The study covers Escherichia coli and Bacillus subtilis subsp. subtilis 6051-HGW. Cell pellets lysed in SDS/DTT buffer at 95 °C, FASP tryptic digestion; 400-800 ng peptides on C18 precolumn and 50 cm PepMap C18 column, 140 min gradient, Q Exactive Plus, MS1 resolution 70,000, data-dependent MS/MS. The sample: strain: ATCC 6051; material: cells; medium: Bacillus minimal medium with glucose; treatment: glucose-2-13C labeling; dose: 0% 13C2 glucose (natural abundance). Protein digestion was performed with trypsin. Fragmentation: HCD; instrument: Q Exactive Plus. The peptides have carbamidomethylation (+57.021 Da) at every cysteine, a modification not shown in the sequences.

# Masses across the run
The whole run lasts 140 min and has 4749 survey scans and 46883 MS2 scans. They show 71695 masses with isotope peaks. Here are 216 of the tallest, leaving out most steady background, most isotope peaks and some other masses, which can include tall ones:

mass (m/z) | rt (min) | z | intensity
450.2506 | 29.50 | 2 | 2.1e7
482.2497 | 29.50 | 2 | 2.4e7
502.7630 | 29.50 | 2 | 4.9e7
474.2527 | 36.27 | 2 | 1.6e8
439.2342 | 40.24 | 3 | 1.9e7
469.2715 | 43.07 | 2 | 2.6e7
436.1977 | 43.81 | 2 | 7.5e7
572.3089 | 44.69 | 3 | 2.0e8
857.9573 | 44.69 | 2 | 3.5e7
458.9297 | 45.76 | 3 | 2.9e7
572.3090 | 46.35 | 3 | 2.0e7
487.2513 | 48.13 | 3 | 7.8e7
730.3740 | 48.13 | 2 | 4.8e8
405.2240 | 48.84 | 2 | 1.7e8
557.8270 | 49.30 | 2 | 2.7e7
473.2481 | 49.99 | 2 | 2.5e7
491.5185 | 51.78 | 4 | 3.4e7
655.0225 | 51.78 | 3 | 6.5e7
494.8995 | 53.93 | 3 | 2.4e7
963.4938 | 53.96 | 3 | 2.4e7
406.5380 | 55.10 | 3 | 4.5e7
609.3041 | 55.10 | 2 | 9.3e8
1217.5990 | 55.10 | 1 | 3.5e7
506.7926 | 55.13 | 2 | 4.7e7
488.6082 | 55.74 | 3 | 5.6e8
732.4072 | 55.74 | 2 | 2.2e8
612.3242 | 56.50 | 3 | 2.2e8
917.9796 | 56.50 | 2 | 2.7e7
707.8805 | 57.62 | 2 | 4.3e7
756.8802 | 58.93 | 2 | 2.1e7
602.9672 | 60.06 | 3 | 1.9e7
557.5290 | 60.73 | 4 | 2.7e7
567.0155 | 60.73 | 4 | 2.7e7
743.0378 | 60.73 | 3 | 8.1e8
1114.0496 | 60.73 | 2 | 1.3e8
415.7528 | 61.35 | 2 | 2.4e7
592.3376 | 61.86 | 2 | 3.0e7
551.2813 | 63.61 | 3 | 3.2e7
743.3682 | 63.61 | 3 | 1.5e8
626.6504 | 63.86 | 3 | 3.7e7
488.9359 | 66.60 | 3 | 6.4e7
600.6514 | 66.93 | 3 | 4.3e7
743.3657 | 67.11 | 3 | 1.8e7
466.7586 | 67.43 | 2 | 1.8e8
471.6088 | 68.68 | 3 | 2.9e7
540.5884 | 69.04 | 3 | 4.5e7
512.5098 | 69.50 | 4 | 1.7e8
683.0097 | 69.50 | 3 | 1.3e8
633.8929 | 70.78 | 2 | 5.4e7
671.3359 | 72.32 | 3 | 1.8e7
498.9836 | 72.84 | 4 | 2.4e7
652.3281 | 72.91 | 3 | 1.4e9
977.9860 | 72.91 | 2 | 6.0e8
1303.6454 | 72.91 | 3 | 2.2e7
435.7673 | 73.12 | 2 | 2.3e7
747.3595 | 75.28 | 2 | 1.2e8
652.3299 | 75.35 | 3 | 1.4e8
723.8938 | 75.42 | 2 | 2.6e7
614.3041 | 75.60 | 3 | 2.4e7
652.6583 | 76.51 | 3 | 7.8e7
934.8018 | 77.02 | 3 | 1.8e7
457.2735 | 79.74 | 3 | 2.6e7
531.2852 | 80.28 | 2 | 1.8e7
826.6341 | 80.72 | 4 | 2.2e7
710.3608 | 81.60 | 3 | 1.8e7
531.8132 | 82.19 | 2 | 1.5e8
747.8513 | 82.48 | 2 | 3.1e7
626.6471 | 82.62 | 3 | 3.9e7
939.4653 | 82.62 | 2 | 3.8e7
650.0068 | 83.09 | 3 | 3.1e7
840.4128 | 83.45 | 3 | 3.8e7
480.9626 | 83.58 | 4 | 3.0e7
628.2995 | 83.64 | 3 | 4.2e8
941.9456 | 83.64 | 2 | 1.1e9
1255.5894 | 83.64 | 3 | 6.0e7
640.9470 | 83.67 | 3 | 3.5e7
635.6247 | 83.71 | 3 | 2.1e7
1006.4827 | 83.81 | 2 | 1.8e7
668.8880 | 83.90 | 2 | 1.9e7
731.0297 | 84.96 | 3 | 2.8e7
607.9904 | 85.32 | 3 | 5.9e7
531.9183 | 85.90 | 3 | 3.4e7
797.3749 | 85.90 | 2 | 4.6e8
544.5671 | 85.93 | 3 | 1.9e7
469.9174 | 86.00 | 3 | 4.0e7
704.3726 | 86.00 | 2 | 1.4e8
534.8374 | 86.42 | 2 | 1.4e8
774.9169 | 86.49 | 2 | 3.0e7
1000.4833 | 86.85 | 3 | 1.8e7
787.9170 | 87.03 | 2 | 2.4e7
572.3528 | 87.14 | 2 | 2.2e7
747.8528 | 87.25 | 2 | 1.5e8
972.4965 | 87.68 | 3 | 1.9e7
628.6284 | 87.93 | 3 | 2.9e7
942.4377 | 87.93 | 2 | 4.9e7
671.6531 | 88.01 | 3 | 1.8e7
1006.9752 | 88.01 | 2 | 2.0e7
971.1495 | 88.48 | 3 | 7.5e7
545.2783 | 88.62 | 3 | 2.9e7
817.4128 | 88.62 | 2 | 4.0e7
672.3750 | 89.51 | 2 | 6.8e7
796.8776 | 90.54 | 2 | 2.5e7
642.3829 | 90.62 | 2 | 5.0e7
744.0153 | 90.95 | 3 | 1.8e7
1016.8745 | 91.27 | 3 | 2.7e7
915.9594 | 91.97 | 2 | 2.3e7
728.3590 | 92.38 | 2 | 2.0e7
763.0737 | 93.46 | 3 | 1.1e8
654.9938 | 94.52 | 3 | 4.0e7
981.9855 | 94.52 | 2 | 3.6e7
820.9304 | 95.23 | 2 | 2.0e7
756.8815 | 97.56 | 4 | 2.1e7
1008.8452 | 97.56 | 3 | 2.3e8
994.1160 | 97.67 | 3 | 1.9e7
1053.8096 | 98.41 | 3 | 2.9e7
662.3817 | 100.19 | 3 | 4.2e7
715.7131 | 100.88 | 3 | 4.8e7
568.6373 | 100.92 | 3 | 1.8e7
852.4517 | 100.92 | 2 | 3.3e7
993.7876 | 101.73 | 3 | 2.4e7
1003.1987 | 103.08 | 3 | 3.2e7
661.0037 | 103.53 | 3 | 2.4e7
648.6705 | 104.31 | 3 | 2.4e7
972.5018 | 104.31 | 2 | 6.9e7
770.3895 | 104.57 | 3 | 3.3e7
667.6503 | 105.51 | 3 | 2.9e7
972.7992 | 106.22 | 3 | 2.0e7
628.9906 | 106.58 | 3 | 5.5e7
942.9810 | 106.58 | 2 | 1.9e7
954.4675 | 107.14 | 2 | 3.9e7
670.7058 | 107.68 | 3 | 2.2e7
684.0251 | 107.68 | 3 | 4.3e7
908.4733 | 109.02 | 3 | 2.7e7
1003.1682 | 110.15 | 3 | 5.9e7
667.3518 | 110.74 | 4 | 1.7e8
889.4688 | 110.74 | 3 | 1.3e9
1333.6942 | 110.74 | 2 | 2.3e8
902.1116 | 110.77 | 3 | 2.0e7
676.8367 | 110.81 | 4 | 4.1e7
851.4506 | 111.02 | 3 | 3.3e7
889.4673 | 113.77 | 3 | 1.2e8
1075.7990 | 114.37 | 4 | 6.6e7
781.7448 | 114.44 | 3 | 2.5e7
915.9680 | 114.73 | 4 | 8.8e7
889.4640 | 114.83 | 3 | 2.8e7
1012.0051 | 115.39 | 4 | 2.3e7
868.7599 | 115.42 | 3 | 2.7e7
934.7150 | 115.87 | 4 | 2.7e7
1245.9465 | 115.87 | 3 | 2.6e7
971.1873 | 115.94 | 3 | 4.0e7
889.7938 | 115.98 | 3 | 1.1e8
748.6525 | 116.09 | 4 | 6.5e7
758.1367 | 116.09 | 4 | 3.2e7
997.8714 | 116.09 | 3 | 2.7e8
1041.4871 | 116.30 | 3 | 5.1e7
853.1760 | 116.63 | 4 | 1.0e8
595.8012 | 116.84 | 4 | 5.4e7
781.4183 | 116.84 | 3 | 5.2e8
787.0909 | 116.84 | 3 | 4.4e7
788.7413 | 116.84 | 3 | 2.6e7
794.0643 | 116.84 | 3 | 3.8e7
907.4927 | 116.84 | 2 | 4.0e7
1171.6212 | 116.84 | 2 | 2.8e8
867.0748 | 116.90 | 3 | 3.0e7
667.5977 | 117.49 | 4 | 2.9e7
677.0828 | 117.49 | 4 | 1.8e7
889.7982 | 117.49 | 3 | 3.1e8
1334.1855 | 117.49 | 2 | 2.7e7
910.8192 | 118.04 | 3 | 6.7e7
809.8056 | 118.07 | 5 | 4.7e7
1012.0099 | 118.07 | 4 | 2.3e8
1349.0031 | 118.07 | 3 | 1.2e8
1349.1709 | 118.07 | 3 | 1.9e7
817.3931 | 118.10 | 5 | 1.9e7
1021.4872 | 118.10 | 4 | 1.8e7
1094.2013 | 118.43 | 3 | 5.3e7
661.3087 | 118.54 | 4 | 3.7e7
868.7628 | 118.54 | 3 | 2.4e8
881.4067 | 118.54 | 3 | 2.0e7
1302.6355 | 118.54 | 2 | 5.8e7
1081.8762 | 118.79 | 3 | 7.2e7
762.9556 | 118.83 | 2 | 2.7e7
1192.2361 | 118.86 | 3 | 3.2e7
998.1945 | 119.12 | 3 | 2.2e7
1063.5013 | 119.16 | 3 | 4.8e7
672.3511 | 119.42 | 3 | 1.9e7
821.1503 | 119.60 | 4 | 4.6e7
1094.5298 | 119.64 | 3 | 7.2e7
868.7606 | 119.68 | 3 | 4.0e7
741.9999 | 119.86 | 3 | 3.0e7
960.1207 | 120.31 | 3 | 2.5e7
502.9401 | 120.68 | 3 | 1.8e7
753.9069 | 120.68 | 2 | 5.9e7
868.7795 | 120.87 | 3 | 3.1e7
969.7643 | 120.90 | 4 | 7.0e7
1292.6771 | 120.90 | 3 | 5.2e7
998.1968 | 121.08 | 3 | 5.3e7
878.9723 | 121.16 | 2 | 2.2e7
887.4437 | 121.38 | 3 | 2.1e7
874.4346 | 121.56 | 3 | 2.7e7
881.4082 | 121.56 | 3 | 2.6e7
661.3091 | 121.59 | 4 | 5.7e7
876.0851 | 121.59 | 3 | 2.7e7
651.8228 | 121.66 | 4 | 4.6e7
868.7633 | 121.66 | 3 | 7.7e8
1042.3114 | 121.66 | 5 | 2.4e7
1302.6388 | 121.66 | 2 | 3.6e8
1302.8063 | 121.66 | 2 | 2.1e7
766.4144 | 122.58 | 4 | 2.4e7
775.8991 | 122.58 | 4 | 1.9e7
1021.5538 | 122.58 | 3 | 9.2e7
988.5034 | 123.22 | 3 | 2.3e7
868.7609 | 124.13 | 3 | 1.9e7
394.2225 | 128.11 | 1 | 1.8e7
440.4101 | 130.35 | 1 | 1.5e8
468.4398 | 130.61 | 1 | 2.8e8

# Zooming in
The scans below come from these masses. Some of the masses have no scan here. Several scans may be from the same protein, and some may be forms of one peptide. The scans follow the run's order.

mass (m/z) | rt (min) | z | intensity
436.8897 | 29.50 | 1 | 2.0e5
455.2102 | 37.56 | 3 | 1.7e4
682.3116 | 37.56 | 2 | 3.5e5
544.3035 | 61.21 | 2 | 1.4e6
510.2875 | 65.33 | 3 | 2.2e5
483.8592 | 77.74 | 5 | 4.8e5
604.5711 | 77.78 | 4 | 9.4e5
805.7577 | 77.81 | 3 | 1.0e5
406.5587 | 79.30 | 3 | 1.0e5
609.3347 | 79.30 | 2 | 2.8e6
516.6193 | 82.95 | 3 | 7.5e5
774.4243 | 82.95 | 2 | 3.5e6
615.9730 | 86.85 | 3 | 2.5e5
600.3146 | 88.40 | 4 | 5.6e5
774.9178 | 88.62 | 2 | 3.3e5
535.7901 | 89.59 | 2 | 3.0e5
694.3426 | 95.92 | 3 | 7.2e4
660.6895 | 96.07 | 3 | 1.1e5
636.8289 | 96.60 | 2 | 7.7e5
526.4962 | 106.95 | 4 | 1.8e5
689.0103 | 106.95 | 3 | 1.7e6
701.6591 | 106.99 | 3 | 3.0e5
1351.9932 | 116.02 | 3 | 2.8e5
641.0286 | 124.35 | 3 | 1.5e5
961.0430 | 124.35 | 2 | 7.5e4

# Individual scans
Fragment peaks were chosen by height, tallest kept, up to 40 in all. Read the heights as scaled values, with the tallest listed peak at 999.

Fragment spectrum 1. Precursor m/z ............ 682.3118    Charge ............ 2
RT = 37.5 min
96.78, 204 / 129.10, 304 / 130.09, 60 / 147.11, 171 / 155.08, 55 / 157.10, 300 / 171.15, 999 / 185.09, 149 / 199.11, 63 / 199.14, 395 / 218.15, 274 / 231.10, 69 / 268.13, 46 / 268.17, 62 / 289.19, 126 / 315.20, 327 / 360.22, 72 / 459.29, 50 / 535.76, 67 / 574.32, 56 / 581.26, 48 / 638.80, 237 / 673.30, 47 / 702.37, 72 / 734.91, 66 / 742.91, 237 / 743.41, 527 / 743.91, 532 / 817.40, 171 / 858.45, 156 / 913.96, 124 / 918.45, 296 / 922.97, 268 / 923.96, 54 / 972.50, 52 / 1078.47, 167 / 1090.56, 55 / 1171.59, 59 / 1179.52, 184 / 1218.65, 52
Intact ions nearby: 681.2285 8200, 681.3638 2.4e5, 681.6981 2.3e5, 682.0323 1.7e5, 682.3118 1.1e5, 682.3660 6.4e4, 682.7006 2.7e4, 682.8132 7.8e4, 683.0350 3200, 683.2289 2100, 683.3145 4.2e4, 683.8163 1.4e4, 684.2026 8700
Fragment annotation: 147.11 (y1 +K), 218.15 (y2 +A), 289.19 (y3 +A), 360.22 (y4 +A), 459.29 (y5 +V), 574.32 (y6 +D), 702.37 (y7 +Q), 817.40 (y8 +D), 918.45 (y9 +T), 1078.47 (y10 +C), 1179.52 (y11 +T), 638.80 (y12²⁺ +P), 185.09 (b2 +SP), 129.10 (y1-H2O), 130.09 (y1-NH3), 581.26 (y11-H2O²⁺), 268.13 (b3-H2O), 157.10 (a2), 673.30 (prec-H2O²⁺)
Proposed sequence: SPTCTDQDVAAAK, probability 0.99
From: Manganese-dependent inorganic pyrophosphatase (ppaC, P37487)

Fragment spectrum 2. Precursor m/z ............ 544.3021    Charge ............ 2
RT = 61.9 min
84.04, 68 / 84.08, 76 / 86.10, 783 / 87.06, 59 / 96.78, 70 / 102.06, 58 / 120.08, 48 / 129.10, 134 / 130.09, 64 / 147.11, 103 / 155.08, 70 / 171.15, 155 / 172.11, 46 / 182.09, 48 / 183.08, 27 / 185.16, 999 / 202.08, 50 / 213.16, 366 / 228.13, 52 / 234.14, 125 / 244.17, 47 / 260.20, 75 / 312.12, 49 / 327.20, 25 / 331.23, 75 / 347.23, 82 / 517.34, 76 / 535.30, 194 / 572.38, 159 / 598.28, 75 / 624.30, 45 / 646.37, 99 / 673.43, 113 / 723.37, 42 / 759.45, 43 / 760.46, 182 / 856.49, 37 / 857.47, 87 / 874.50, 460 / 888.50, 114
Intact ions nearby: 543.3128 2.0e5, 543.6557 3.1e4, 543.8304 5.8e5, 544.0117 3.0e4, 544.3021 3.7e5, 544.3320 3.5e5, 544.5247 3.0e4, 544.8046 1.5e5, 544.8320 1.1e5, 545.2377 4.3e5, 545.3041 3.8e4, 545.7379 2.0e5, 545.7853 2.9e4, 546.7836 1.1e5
Fragment annotation: 147.11 (y1 +K), 234.14 (y2 +S), 347.23 (y3 +I), 517.34 (y5 +AV), 646.37 (y6 +E), 759.45 (y7 +L), 888.50 (y8 +E), 129.10 (y1-H2O), 130.09 (y1-NH3), 182.09 (b2-H2O), 183.08 (b2-NH3), 312.12 (b3-NH3), 624.30 (b6-H2O), 723.37 (b7-H2O), 172.11 (a2), 535.30 (prec-H2O²⁺), 84.04 (immonium E-H2O), 84.08 (immonium K-NH3), 86.10 (immonium L/I), 102.06 (immonium E)
Proposed sequence: QAELEAVISK, probability 0.99
From: Manganese-dependent inorganic pyrophosphatase (ppaC, P37487)
Likely interfering peptide: VLNSTGALALK [z=2] - 213.16 (b2), 260.20 (y2), 327.20 (b3), 331.23 (y3), 572.38 (y6), 673.43 (y7), 760.46 (y8), 874.50 (y9)

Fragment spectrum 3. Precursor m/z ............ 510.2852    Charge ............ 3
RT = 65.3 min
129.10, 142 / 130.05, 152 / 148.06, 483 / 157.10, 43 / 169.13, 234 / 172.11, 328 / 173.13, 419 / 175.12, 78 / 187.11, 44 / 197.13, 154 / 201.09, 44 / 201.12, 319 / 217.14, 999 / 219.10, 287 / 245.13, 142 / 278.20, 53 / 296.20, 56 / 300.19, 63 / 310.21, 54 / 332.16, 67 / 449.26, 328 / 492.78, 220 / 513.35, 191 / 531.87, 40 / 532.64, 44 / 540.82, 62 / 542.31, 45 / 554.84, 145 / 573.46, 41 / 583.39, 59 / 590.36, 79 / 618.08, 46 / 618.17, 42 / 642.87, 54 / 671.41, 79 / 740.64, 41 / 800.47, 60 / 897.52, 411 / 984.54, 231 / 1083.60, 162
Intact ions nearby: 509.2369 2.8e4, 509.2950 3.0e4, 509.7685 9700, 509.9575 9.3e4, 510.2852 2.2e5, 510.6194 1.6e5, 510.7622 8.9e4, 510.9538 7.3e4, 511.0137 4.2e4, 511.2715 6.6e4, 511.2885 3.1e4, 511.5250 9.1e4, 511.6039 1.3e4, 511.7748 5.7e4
Fragment annotation: 148.06 (y1 +E), 219.10 (y2 +A), 129.10 (b2²⁺ +KK), 583.39 (b5 +QVV), 554.84 (b10²⁺), 590.36 (b11²⁺ +A), 130.05 (y1-H2O), 201.09 (y2-H2O), 296.20 (int VVP), 310.21 (int PVL)
Proposed sequence: KKQVVPVLTDAMAE, probability 0.90
From: Manganese-dependent inorganic pyrophosphatase (ppaC, P37487)

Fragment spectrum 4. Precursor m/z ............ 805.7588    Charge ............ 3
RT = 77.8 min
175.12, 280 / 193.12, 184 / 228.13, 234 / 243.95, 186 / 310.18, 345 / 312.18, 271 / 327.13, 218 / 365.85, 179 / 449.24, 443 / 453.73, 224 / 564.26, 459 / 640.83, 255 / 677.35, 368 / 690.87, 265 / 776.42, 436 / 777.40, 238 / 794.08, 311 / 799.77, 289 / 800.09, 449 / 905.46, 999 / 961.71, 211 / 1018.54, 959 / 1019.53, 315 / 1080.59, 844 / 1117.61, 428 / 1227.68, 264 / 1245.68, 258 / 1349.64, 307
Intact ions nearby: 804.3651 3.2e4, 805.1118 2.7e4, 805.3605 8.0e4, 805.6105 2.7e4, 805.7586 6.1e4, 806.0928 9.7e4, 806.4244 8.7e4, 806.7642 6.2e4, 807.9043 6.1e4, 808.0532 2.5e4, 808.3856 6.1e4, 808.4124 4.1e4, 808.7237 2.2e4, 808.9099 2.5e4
Fragment annotation: 175.12 (y1 +R), 312.18 (y2 +H), 449.24 (y3 +H), 564.26 (y4 +D), 677.35 (y5 +I), 776.42 (y6 +V), 905.46 (y7 +E), 1018.54 (y8 +L), 1117.61 (y9 +V), 1245.68 (y10 +Q), 327.13 (b3-NH3), 640.83 (b11-H2O²⁺), 800.09 (prec-NH3³⁺), 228.13 (int VQ)
Proposed sequence: QQSIKDIEEVQVLEVIDHHR, probability 0.99
From: Manganese-dependent inorganic pyrophosphatase (ppaC, P37487)

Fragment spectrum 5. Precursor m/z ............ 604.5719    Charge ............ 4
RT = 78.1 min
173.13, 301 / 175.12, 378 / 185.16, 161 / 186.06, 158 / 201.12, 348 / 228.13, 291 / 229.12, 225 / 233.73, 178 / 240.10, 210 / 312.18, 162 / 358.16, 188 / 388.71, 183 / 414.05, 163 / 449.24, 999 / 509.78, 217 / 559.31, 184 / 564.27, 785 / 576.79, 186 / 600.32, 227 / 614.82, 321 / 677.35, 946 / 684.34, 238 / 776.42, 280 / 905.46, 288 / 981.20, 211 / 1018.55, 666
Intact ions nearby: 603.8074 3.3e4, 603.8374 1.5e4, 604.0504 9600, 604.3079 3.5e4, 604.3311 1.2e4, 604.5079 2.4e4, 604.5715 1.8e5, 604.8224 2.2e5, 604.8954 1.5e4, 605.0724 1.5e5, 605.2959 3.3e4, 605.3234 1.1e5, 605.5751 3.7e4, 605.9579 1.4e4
Same neutral mass as scan 4, at another charge and at about the same time. The peaks in common include that scan's y1, y2, y3, y4, y5, y6, y7 and y8.
Fragment annotation: 175.12 (y1 +R), 312.18 (y2 +H), 449.24 (y3 +H), 564.27 (y4 +D), 677.35 (y5 +I), 776.42 (y6 +V), 388.71 (y6²⁺), 905.46 (y7 +E), 1018.55 (y8 +L), 509.78 (y8²⁺), 559.31 (y9²⁺ +V), 614.82 (y10-NH3²⁺), 240.10 (b2-NH3), 576.79 (b10-H2O²⁺), 600.32 (prec-NH3⁴⁺), 173.13 (int SI-CO), 201.12 (int SI), 228.13 (int VQ), 229.12 (int DI), 358.16 (int DIE)
Proposed sequence: QQSIKDIEEVQVLEVIDHHR, probability 0.90
From: Manganese-dependent inorganic pyrophosphatase (ppaC, P37487)

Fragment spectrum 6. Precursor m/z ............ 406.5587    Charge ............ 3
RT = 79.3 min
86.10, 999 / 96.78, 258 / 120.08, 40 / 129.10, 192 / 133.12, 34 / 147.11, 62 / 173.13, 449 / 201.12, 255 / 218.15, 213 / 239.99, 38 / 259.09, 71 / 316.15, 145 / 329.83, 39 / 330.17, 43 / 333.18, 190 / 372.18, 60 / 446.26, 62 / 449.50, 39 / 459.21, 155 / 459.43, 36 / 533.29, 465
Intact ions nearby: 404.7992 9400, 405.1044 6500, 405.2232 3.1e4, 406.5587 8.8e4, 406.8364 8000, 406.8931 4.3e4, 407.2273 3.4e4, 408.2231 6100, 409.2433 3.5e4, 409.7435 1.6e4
Fragment annotation: 147.11 (y1 +K), 218.15 (y2 +A), 333.18 (y3 +D), 446.26 (y4 +L), 533.29 (y5 +S), 201.12 (b2 +TV), 330.17 (b3 +E), 459.21 (b4 +E), 129.10 (y1-H2O), 316.15 (y3-NH3), 173.13 (a2), 259.09 (int EE), 372.18 (int EEL), 86.10 (immonium L/I)
Proposed sequence: TVEELISLDAK, probability 0.99
From: Manganese-dependent inorganic pyrophosphatase (ppaC, P37487)

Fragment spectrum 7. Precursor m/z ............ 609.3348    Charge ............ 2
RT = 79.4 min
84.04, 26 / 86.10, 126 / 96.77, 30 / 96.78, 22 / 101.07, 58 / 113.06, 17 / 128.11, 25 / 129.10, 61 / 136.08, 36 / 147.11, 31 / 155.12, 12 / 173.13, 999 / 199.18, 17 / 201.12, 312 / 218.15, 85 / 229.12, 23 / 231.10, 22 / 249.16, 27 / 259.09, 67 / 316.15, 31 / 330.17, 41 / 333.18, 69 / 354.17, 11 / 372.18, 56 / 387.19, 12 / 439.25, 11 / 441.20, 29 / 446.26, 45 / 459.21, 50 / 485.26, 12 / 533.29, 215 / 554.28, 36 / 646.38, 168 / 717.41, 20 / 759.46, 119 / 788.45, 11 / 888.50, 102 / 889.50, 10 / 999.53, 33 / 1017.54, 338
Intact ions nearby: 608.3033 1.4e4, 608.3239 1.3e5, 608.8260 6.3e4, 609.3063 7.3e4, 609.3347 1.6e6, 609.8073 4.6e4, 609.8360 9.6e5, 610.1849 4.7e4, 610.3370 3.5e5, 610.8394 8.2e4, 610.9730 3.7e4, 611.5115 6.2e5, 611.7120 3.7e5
The same neutral mass as scan 6, in a different charge state and at about the same time. Shared peaks include that scan's b2, b3, b4, y1, y2, y3, y4 and y5.
Fragment annotation: 147.11 (y1 +K), 218.15 (y2 +A), 333.18 (y3 +D), 446.26 (y4 +L), 533.29 (y5 +S), 646.38 (y6 +I), 759.46 (y7 +L), 888.50 (y8 +E), 1017.54 (y9 +E), 201.12 (b2 +TV), 330.17 (b3 +E), 459.21 (b4 +E), 129.10 (y1-H2O), 316.15 (y3-NH3), 999.53 (y9-H2O), 441.20 (b4-H2O), 554.28 (b5-H2O), 173.13 (a2), 229.12 (int VE), 231.10 (int EE-CO), 259.09 (int EE), 354.17 (int EEL-H2O), 372.18 (int EEL), 387.19 (int SLDA), 84.04 (immonium E-H2O), 86.10 (immonium L/I)
Proposed sequence: TVEELISLDAK, probability 0.99
From: Manganese-dependent inorganic pyrophosphatase (ppaC, P37487)

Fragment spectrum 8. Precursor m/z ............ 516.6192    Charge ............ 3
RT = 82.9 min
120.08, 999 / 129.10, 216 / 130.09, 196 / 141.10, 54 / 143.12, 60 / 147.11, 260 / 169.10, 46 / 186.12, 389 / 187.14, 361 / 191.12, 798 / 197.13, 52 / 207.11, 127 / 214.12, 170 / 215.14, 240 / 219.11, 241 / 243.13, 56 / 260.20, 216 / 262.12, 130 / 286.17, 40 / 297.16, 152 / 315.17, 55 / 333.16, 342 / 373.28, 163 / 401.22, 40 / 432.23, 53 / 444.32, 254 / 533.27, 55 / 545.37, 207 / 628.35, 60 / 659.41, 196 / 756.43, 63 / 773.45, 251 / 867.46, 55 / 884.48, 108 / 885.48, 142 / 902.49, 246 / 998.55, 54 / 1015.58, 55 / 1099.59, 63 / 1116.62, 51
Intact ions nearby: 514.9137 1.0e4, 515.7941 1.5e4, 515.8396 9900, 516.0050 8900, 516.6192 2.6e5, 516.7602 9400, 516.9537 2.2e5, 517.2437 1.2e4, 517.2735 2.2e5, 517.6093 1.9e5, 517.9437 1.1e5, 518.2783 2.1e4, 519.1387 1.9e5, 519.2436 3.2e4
Fragment annotation: 147.11 (y1 +K), 260.20 (y2 +L), 373.28 (y3 +L), 187.14 (y3²⁺), 444.32 (y4 +A), 545.37 (y5 +T), 659.41 (y6 +N), 773.45 (y7 +N), 902.49 (y8 +E), 1015.58 (y9 +L), 1116.62 (y10 +T), 219.11 (b2 +AF), 333.16 (b3 +N), 432.23 (b4 +V), 533.27 (b5 +T), 129.10 (y1-H2O), 130.09 (y1-NH3), 756.43 (y7-NH3), 884.48 (y8-H2O), 885.48 (y8-NH3), 998.55 (y9-NH3), 1099.59 (y10-NH3), 628.35 (b6-H2O), 191.12 (a2), 186.12 (int NV-CO), 197.13 (int TL-H2O), 214.12 (int NV), 215.14 (int TL), 243.13 (int LE), 262.12 (int FN), 286.17 (int TAL), 297.16 (int NVT-H2O), 315.17 (int NVT), 120.08 (immonium F)
Proposed sequence: AFNVTLENNTALLK, probability 0.99
From: Manganese-dependent inorganic pyrophosphatase (ppaC, P37487)

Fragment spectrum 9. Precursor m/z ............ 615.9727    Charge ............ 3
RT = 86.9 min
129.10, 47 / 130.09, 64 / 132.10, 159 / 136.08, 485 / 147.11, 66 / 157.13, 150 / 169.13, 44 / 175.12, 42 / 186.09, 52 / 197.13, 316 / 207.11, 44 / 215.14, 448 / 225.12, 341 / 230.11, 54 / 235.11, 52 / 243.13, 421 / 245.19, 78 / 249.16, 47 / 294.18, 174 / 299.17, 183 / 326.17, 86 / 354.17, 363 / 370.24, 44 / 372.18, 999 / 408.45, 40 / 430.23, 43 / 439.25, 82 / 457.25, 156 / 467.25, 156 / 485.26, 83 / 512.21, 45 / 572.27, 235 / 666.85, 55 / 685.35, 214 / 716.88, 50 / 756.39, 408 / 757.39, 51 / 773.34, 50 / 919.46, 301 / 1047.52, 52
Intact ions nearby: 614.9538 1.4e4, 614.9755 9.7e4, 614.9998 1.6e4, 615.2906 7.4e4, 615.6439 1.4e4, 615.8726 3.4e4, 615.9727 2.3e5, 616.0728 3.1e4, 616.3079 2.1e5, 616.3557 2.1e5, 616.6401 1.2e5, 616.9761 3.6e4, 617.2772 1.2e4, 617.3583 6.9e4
Fragment annotation: 147.11 (y1 +K), 294.18 (y2 +F), 457.25 (y3 +Y), 572.27 (y4 +D), 685.35 (y5 +L), 756.39 (y6 +A), 919.46 (y7 +Y), 1047.52 (y8 +Q), 299.17 (b3 +LGQ), 129.10 (y1-H2O), 130.09 (y1-NH3), 136.08 (immonium Y)
Proposed sequence: LGQVNGETQYALDYFK, probability 0.99
From: Manganese-dependent inorganic pyrophosphatase (ppaC, P37487)

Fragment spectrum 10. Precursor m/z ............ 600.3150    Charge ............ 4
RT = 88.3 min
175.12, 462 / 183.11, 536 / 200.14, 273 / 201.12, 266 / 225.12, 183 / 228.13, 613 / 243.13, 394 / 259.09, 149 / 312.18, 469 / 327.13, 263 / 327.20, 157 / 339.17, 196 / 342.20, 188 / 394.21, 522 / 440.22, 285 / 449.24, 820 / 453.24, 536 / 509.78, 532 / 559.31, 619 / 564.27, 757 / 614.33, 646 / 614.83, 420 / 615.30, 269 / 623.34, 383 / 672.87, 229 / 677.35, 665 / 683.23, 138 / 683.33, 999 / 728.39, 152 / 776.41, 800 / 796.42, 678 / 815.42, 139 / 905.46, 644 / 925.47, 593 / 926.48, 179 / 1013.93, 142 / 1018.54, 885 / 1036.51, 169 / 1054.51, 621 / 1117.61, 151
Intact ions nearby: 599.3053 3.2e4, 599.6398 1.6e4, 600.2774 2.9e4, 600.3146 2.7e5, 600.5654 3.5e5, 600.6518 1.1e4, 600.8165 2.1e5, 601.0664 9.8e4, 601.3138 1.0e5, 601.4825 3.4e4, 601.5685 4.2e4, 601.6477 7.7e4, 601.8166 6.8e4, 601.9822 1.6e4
Against scan 4, this peptide measures about 17.02 Da lighter. Shared peaks include scan 4's y2, y3, y4, y5, y6, y7, y8 and y9.
Fragment annotation: 175.12 (y1 +R), 312.18 (y2 +H), 449.24 (y3 +H), 225.12 (y3²⁺), 564.27 (y4 +D), 677.35 (y5 +I), 339.17 (y5²⁺), 776.41 (y6 +V), 905.46 (y7 +E), 453.24 (y7²⁺), 1018.54 (y8 +L), 509.78 (y8²⁺), 1117.61 (y9 +V), 559.31 (y9²⁺), 623.34 (y10²⁺ +Q), 672.87 (y11²⁺ +V), 327.13 (b3 +[Gln->pyro-Glu]-QQS), 440.22 (b4 +I), 683.33 (b6 +KD), 796.42 (b7 +I), 925.47 (b8 +E), 1054.51 (b9 +E), 614.33 (y10-H2O²⁺), 614.83 (y10-NH3²⁺), 728.39 (y12-H2O²⁺), 1036.51 (b9-H2O), 183.11 (int SI-H2O), 200.14 (int VQ-CO), 201.12 (int SI), 228.13 (int VQ), 243.13 (int IE), 259.09 (int EE), 327.20 (int VQV), 342.20 (int VLE)
Proposed sequence: [Gln->pyro-Glu]-QQSIKDIEEVQVLEVIDHHR, probability 0.99
From: Manganese-dependent inorganic pyrophosphatase (ppaC, P37487)

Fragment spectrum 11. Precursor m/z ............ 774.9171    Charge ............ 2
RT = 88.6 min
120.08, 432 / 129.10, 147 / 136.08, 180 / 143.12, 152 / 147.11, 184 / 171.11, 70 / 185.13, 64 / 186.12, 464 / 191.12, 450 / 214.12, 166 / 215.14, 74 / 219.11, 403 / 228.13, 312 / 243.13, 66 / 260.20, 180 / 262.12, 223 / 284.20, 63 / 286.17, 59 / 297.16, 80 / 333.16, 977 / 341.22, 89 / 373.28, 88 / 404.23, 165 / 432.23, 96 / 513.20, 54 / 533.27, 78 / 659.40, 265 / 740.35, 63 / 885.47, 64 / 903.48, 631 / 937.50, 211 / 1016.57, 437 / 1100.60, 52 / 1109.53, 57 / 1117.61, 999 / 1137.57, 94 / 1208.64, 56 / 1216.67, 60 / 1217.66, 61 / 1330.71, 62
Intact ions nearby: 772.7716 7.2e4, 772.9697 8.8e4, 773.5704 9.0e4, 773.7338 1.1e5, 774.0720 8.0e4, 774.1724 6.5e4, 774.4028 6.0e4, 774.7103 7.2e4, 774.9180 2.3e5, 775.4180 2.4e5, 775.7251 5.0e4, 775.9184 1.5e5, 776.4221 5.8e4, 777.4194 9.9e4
Relative to scan 8, this peptide measures about 0.98 Da heavier. Shared peaks include that scan's b2, b3, b4, b5, y1, y2, y3 and y6. Moved by the same mass: scan 8's y8 to 903.48, y9 to 1016.57, y10 to 1117.61.
Fragment annotation: 147.11 (y1 +K), 260.20 (y2 +L), 373.28 (y3 +L), 659.40 (y6 +NTA), 903.48 (y8 +EN[Deamidated]), 1016.57 (y9 +L), 1117.61 (y10 +T), 1216.67 (y11 +V), 1330.71 (y12 +N), 219.11 (b2 +AF), 333.16 (b3 +N), 432.23 (b4 +V), 533.27 (b5 +T), 129.10 (y1-H2O), 885.47 (y8-H2O), 191.12 (a2), 404.23 (a4), 185.13 (int AL), 186.12 (int NV-CO), 214.12 (int NV), 215.14 (int TL), 243.13 (int LE), 262.12 (int FN), 286.17 (int TAL), 120.08 (immonium F)
Proposed sequence: AFNVTLEN[Deamidated]NTALLK, probability 0.95
From: Manganese-dependent inorganic pyrophosphatase (ppaC, P37487)

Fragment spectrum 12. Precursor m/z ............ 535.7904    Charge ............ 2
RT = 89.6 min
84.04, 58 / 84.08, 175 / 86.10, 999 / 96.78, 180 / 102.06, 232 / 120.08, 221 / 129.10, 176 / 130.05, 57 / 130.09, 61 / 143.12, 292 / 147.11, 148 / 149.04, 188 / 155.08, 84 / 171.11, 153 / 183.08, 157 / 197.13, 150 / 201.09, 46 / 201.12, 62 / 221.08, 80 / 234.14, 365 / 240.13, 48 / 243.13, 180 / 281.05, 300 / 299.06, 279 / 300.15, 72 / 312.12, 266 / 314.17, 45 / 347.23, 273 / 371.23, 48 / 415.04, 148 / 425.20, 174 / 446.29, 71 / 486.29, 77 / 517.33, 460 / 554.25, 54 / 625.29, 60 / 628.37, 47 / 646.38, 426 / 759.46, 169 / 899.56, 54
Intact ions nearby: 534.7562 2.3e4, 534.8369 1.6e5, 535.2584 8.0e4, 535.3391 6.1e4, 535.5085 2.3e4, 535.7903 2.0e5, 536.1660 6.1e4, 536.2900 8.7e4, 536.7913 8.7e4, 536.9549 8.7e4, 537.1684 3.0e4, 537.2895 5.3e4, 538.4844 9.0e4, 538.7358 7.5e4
Against scan 2, this peptide measures about 17.02 Da lighter. Recurring here: scan 2's y1, y2, y3, y5, y6 and y7.
Fragment annotation: 147.11 (y1 +K), 234.14 (y2 +S), 347.23 (y3 +I), 446.29 (y4 +V), 517.33 (y5 +A), 646.38 (y6 +E), 759.46 (y7 +L), 183.08 (b2 +[Gln->pyro-Glu]-QA), 312.12 (b3 +E), 425.20 (b4 +L), 554.25 (b5 +E), 625.29 (b6 +A), 129.10 (y1-H2O), 130.09 (y1-NH3), 628.37 (y6-H2O), 371.23 (y7-H2O²⁺), 84.04 (a1), 155.08 (a2), 143.12 (int AV-CO), 171.11 (int AV), 201.09 (int AE), 201.12 (int IS), 243.13 (int EL), 300.15 (int EAV), 314.17 (int AEL), 84.08 (immonium K-NH3), 86.10 (immonium L/I), 102.06 (immonium E)
Proposed sequence: [Gln->pyro-Glu]-QAELEAVISK, probability 0.99
From: Manganese-dependent inorganic pyrophosphatase (ppaC, P37487)

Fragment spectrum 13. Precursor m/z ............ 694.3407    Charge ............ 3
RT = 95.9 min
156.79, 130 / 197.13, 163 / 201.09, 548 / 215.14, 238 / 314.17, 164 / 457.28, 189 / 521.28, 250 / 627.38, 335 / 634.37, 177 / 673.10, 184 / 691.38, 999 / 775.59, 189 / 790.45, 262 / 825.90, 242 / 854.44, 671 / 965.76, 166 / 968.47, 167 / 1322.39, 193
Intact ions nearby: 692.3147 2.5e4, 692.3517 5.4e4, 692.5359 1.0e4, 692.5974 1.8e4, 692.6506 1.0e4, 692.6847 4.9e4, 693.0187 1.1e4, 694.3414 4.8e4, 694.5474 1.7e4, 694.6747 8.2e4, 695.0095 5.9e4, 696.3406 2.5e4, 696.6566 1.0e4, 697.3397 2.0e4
Fragment annotation: 521.28 (y4), 634.37 (y5 +L), 691.38 (y6 +G), 854.44 (y7 +Y), 314.17 (b3 +ELA), 457.28 (y4-CH4SO), 627.38 (y6-CH4SO), 790.45 (y7-CH4SO), 215.14 (a2), 201.09 (int AE)
Proposed sequence: ELAEIAGVDAEEYGLNM[Oxidation]LK, probability 0.90
From: Manganese-dependent inorganic pyrophosphatase (ppaC, P37487)

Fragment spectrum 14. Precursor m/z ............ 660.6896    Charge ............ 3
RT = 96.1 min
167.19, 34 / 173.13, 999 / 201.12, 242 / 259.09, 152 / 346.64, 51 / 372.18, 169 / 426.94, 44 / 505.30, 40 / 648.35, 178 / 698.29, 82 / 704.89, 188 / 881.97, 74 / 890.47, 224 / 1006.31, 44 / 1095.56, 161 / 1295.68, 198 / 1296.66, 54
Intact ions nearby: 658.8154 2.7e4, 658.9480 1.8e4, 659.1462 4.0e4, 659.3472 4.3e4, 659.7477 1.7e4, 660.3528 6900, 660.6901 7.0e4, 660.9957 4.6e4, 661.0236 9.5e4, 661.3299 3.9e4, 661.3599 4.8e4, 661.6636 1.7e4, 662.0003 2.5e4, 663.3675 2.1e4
Compared with scan 7, this peptide measures about 762.39 Da heavier. Shared peaks include scan 7's b2. Moved by the same mass: that scan's y3 to 1095.56 (y10 here), y5 to 1295.68 (y12 here).
Fragment annotation: 505.30 (y5), 1095.56 (y10), 1295.68 (y12 +SL), 648.35 (y12²⁺), 704.89 (y13²⁺ +I), 890.47 (y16²⁺ +EEL), 201.12 (b2 +TV), 173.13 (a2), 259.09 (int EE), 372.18 (int EEL)
Proposed sequence: TVEELISLDAKEFTLGSK, probability 0.90
From: Manganese-dependent inorganic pyrophosphatase (ppaC, P37487)

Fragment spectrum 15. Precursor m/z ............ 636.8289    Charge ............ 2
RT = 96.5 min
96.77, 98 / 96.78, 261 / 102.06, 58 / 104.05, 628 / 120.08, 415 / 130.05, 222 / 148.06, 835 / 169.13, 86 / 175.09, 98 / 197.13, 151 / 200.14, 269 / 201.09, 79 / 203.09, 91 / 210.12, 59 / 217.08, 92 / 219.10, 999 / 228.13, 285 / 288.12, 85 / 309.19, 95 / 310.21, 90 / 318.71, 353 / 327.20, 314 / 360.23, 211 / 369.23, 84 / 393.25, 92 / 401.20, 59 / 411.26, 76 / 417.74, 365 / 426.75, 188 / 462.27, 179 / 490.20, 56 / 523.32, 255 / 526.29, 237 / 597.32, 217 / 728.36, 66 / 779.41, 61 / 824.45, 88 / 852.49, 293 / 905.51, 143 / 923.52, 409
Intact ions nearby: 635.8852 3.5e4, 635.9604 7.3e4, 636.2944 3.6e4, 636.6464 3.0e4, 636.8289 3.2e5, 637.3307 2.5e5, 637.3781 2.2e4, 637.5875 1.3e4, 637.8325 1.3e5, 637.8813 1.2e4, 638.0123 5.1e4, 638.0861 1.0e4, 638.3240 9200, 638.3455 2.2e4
Relative to scan 3, the neutral mass is about 256.19 Da lighter. Shared peaks include scan 3's y1 and y2. Shifted by that mass: that scan's b5 to 327.20 (b3 here).
Fragment annotation: 148.06 (y1 +E), 219.10 (y2 +A), 228.13 (b2 +QV), 327.20 (b3 +V), 523.32 (b5 +PV), 852.49 (b8 +LTD), 923.52 (b9 +A), 130.05 (y1-H2O), 201.09 (y2-H2O), 210.12 (b2-H2O), 309.19 (b3-H2O), 905.51 (b9-H2O), 200.14 (a2), 169.13 (int VP-CO), 175.09 (int AM-CO), 197.13 (int VP), 203.09 (int AM), 217.08 (int TD), 288.12 (int TDA), 310.21 (int PVL), 401.20 (int LTDA), 411.26 (int PVLT), 526.29 (int PVLTD), 597.32 (int PVLTDA), 102.06 (immonium E), 104.05 (immonium M)
Proposed sequence: QVVPVLTDAMAE, probability 0.99
From: Manganese-dependent inorganic pyrophosphatase (ppaC, P37487)

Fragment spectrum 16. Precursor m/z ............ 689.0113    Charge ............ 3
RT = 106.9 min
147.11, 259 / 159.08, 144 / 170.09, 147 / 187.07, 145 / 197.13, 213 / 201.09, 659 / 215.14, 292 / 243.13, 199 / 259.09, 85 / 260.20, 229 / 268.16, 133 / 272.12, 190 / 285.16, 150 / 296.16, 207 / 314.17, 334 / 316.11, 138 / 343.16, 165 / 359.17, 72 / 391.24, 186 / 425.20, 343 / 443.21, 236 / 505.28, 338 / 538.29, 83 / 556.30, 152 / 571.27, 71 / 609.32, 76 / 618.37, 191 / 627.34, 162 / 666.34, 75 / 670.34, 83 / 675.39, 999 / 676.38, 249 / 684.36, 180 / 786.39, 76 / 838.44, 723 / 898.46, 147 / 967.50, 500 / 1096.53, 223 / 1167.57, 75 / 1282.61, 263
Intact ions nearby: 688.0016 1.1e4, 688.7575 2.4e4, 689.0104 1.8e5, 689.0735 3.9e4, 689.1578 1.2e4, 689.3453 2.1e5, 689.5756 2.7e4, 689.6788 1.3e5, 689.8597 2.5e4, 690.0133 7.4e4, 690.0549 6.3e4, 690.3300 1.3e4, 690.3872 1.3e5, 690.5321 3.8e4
Against scan 13, the neutral mass is about 15.99 Da lighter. Shared peaks include scan 13's b3. Shifted by that mass: scan 13's y4 to 505.28, y5 to 618.37, y6 to 675.39, y7 to 838.44.
Fragment annotation: 147.11 (y1 +K), 260.20 (y2 +L), 391.24 (y3 +M), 505.28 (y4 +N), 618.37 (y5 +L), 675.39 (y6 +G), 838.44 (y7 +Y), 967.50 (y8 +E), 1096.53 (y9 +E), 1167.57 (y10 +A), 1282.61 (y11 +D), 243.13 (b2 +EL), 314.17 (b3 +A), 443.21 (b4 +E), 556.30 (b5 +I), 627.34 (b6 +A), 684.36 (b7 +G), 898.46 (b9 +VD), 296.16 (b3-H2O), 425.20 (b4-H2O), 538.29 (b5-H2O), 609.32 (b6-H2O), 666.34 (b7-H2O), 215.14 (a2), 159.08 (int DA-CO), 187.07 (int DA), 201.09 (int AE), 259.09 (int EE), 272.12 (int GVD), 285.16 (int GLN), 316.11 (int DAE), 343.16 (int AGVD), 359.17 (int LNM)
Proposed sequence: ELAEIAGVDAEEYGLNMLK, probability 0.99
From: Manganese-dependent inorganic pyrophosphatase (ppaC, P37487)

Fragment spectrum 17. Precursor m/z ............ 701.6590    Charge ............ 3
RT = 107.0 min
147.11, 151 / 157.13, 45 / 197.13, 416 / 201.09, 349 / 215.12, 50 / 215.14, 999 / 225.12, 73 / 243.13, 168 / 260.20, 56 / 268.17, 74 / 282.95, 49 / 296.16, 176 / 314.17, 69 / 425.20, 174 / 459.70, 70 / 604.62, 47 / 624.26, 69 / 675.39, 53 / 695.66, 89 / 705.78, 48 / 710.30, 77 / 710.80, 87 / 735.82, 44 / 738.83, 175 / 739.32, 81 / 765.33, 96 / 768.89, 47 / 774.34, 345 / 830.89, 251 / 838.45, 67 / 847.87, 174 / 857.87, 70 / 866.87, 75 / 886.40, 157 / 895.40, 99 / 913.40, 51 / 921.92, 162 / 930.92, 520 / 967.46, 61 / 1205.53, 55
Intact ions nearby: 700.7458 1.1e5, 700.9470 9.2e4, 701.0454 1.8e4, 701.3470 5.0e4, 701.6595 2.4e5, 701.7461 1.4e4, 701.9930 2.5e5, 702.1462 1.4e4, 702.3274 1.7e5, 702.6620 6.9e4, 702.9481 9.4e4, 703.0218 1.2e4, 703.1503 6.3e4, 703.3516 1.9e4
Relative to scan 16, this peptide measures about 37.94 Da heavier. The peaks in common include that scan's b2, b3, y1, y2, y6 and y7. Moved by the same mass: that scan's y10 to 1205.53.
Fragment annotation: 147.11 (y1 +K), 260.20 (y2 +L), 675.39 (y6), 838.45 (y7 +Y), 1205.53 (y10 +AE[Cation:Ca]E), 710.30 (y12²⁺ +VD), 738.83 (y13²⁺ +G), 774.34 (y14²⁺ +A), 830.89 (y15²⁺ +I), 895.40 (y16²⁺ +E), 930.92 (y17²⁺ +A), 243.13 (b2 +EL), 314.17 (b3 +A), 765.33 (y14-H2O²⁺), 886.40 (y16-H2O²⁺), 921.92 (y17-H2O²⁺), 225.12 (b2-H2O), 296.16 (b3-H2O), 425.20 (b4-H2O), 215.14 (a2), 695.66 (prec-H2O³⁺), 201.09 (int AE), 710.80 (y12²⁺ 13C)
Proposed sequence: ELAEIAGVDAEEYGLNMLK plus a calcium ion in place of two protons (+37.947 Da), site not determined, probability 0.90
From: Manganese-dependent inorganic pyrophosphatase (ppaC, P37487)

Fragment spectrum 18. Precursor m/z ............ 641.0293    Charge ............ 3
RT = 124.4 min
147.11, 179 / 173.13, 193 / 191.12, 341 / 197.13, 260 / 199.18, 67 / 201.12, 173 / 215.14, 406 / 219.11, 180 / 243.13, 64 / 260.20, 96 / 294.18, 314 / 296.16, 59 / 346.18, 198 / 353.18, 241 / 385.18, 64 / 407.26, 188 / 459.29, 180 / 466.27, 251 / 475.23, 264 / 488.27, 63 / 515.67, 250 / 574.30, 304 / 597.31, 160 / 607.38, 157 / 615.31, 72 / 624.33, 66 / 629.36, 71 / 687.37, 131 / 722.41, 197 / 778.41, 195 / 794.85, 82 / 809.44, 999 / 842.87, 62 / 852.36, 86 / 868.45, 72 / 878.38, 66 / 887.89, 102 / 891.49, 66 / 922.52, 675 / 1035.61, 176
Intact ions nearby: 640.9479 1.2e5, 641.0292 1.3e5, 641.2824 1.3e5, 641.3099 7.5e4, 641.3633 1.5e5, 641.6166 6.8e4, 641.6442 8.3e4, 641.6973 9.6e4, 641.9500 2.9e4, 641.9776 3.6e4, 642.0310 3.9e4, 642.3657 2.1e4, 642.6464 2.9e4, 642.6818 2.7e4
Fragment annotation: 147.11 (y1 +K), 294.18 (y2 +F), 407.26 (y3 +L), 607.38 (y5 +SL), 722.41 (y6 +D), 809.44 (y7 +S), 922.52 (y8 +I), 1035.61 (y9 +I), 243.13 (b2 +EI), 615.31 (b6), 296.16 (b3-H2O), 353.18 (b4-H2O), 466.27 (b5-H2O), 597.31 (b6-H2O), 868.45 (b9-H2O), 215.14 (a2), 173.13 (int LS-CO), 201.12 (int LS)
Proposed sequence: EIAGLMLSAIISDSLLFK, probability 0.99
From: Manganese-dependent inorganic pyrophosphatase (ppaC, P37487)

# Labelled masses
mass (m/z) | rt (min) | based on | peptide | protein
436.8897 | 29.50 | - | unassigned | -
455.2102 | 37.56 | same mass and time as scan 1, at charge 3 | SPTCTDQDVAAAK | ppaC
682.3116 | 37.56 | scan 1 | SPTCTDQDVAAAK | ppaC
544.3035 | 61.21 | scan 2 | QAELEAVISK | ppaC
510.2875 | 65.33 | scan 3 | KKQVVPVLTDAMAE | ppaC
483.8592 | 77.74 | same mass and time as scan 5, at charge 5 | QQSIKDIEEVQVLEVIDHHR | ppaC
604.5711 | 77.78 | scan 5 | QQSIKDIEEVQVLEVIDHHR | ppaC
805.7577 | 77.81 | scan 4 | QQSIKDIEEVQVLEVIDHHR | ppaC
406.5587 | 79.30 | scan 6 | TVEELISLDAK | ppaC
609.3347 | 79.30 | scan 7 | TVEELISLDAK | ppaC
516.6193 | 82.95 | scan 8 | AFNVTLENNTALLK | ppaC
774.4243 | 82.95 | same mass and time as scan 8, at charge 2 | AFNVTLENNTALLK | ppaC
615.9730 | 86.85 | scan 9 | LGQVNGETQYALDYFK | ppaC
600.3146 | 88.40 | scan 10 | [Gln->pyro-Glu]-QQSIKDIEEVQVLEVIDHHR | ppaC
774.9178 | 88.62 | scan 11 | AFNVTLEN[Deamidated]NTALLK | ppaC
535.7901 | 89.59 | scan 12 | [Gln->pyro-Glu]-QAELEAVISK | ppaC
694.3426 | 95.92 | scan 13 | ELAEIAGVDAEEYGLNM[Oxidation]LK | ppaC
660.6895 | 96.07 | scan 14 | TVEELISLDAKEFTLGSK | ppaC
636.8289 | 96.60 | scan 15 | QVVPVLTDAMAE | ppaC
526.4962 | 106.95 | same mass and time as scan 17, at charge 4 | ELAEIAGVDAEEYGLNMLK plus a calcium ion in place of two protons (+37.947 Da), site not determined | ppaC
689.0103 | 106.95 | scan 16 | ELAEIAGVDAEEYGLNMLK | ppaC
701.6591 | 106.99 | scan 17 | ELAEIAGVDAEEYGLNMLK + a calcium ion in place of two protons (+37.947 Da) (site open) | ppaC
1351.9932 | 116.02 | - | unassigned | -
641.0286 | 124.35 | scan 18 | EIAGLMLSAIISDSLLFK | ppaC
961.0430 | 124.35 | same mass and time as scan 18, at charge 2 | EIAGLMLSAIISDSLLFK | ppaC

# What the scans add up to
- Scans 1, 2, 3, 4, 5, 6, 7, 8, 9, 10, 11, 12, 13, 14, 15, 16, 17 and 18: 11 peptides of Manganese-dependent inorganic pyrophosphatase (ppaC, P37487). These scans cover residues 39-54, 80-99, 137-186, 195-212, 231-240, 277-290 and 296-309 of its 309 residues.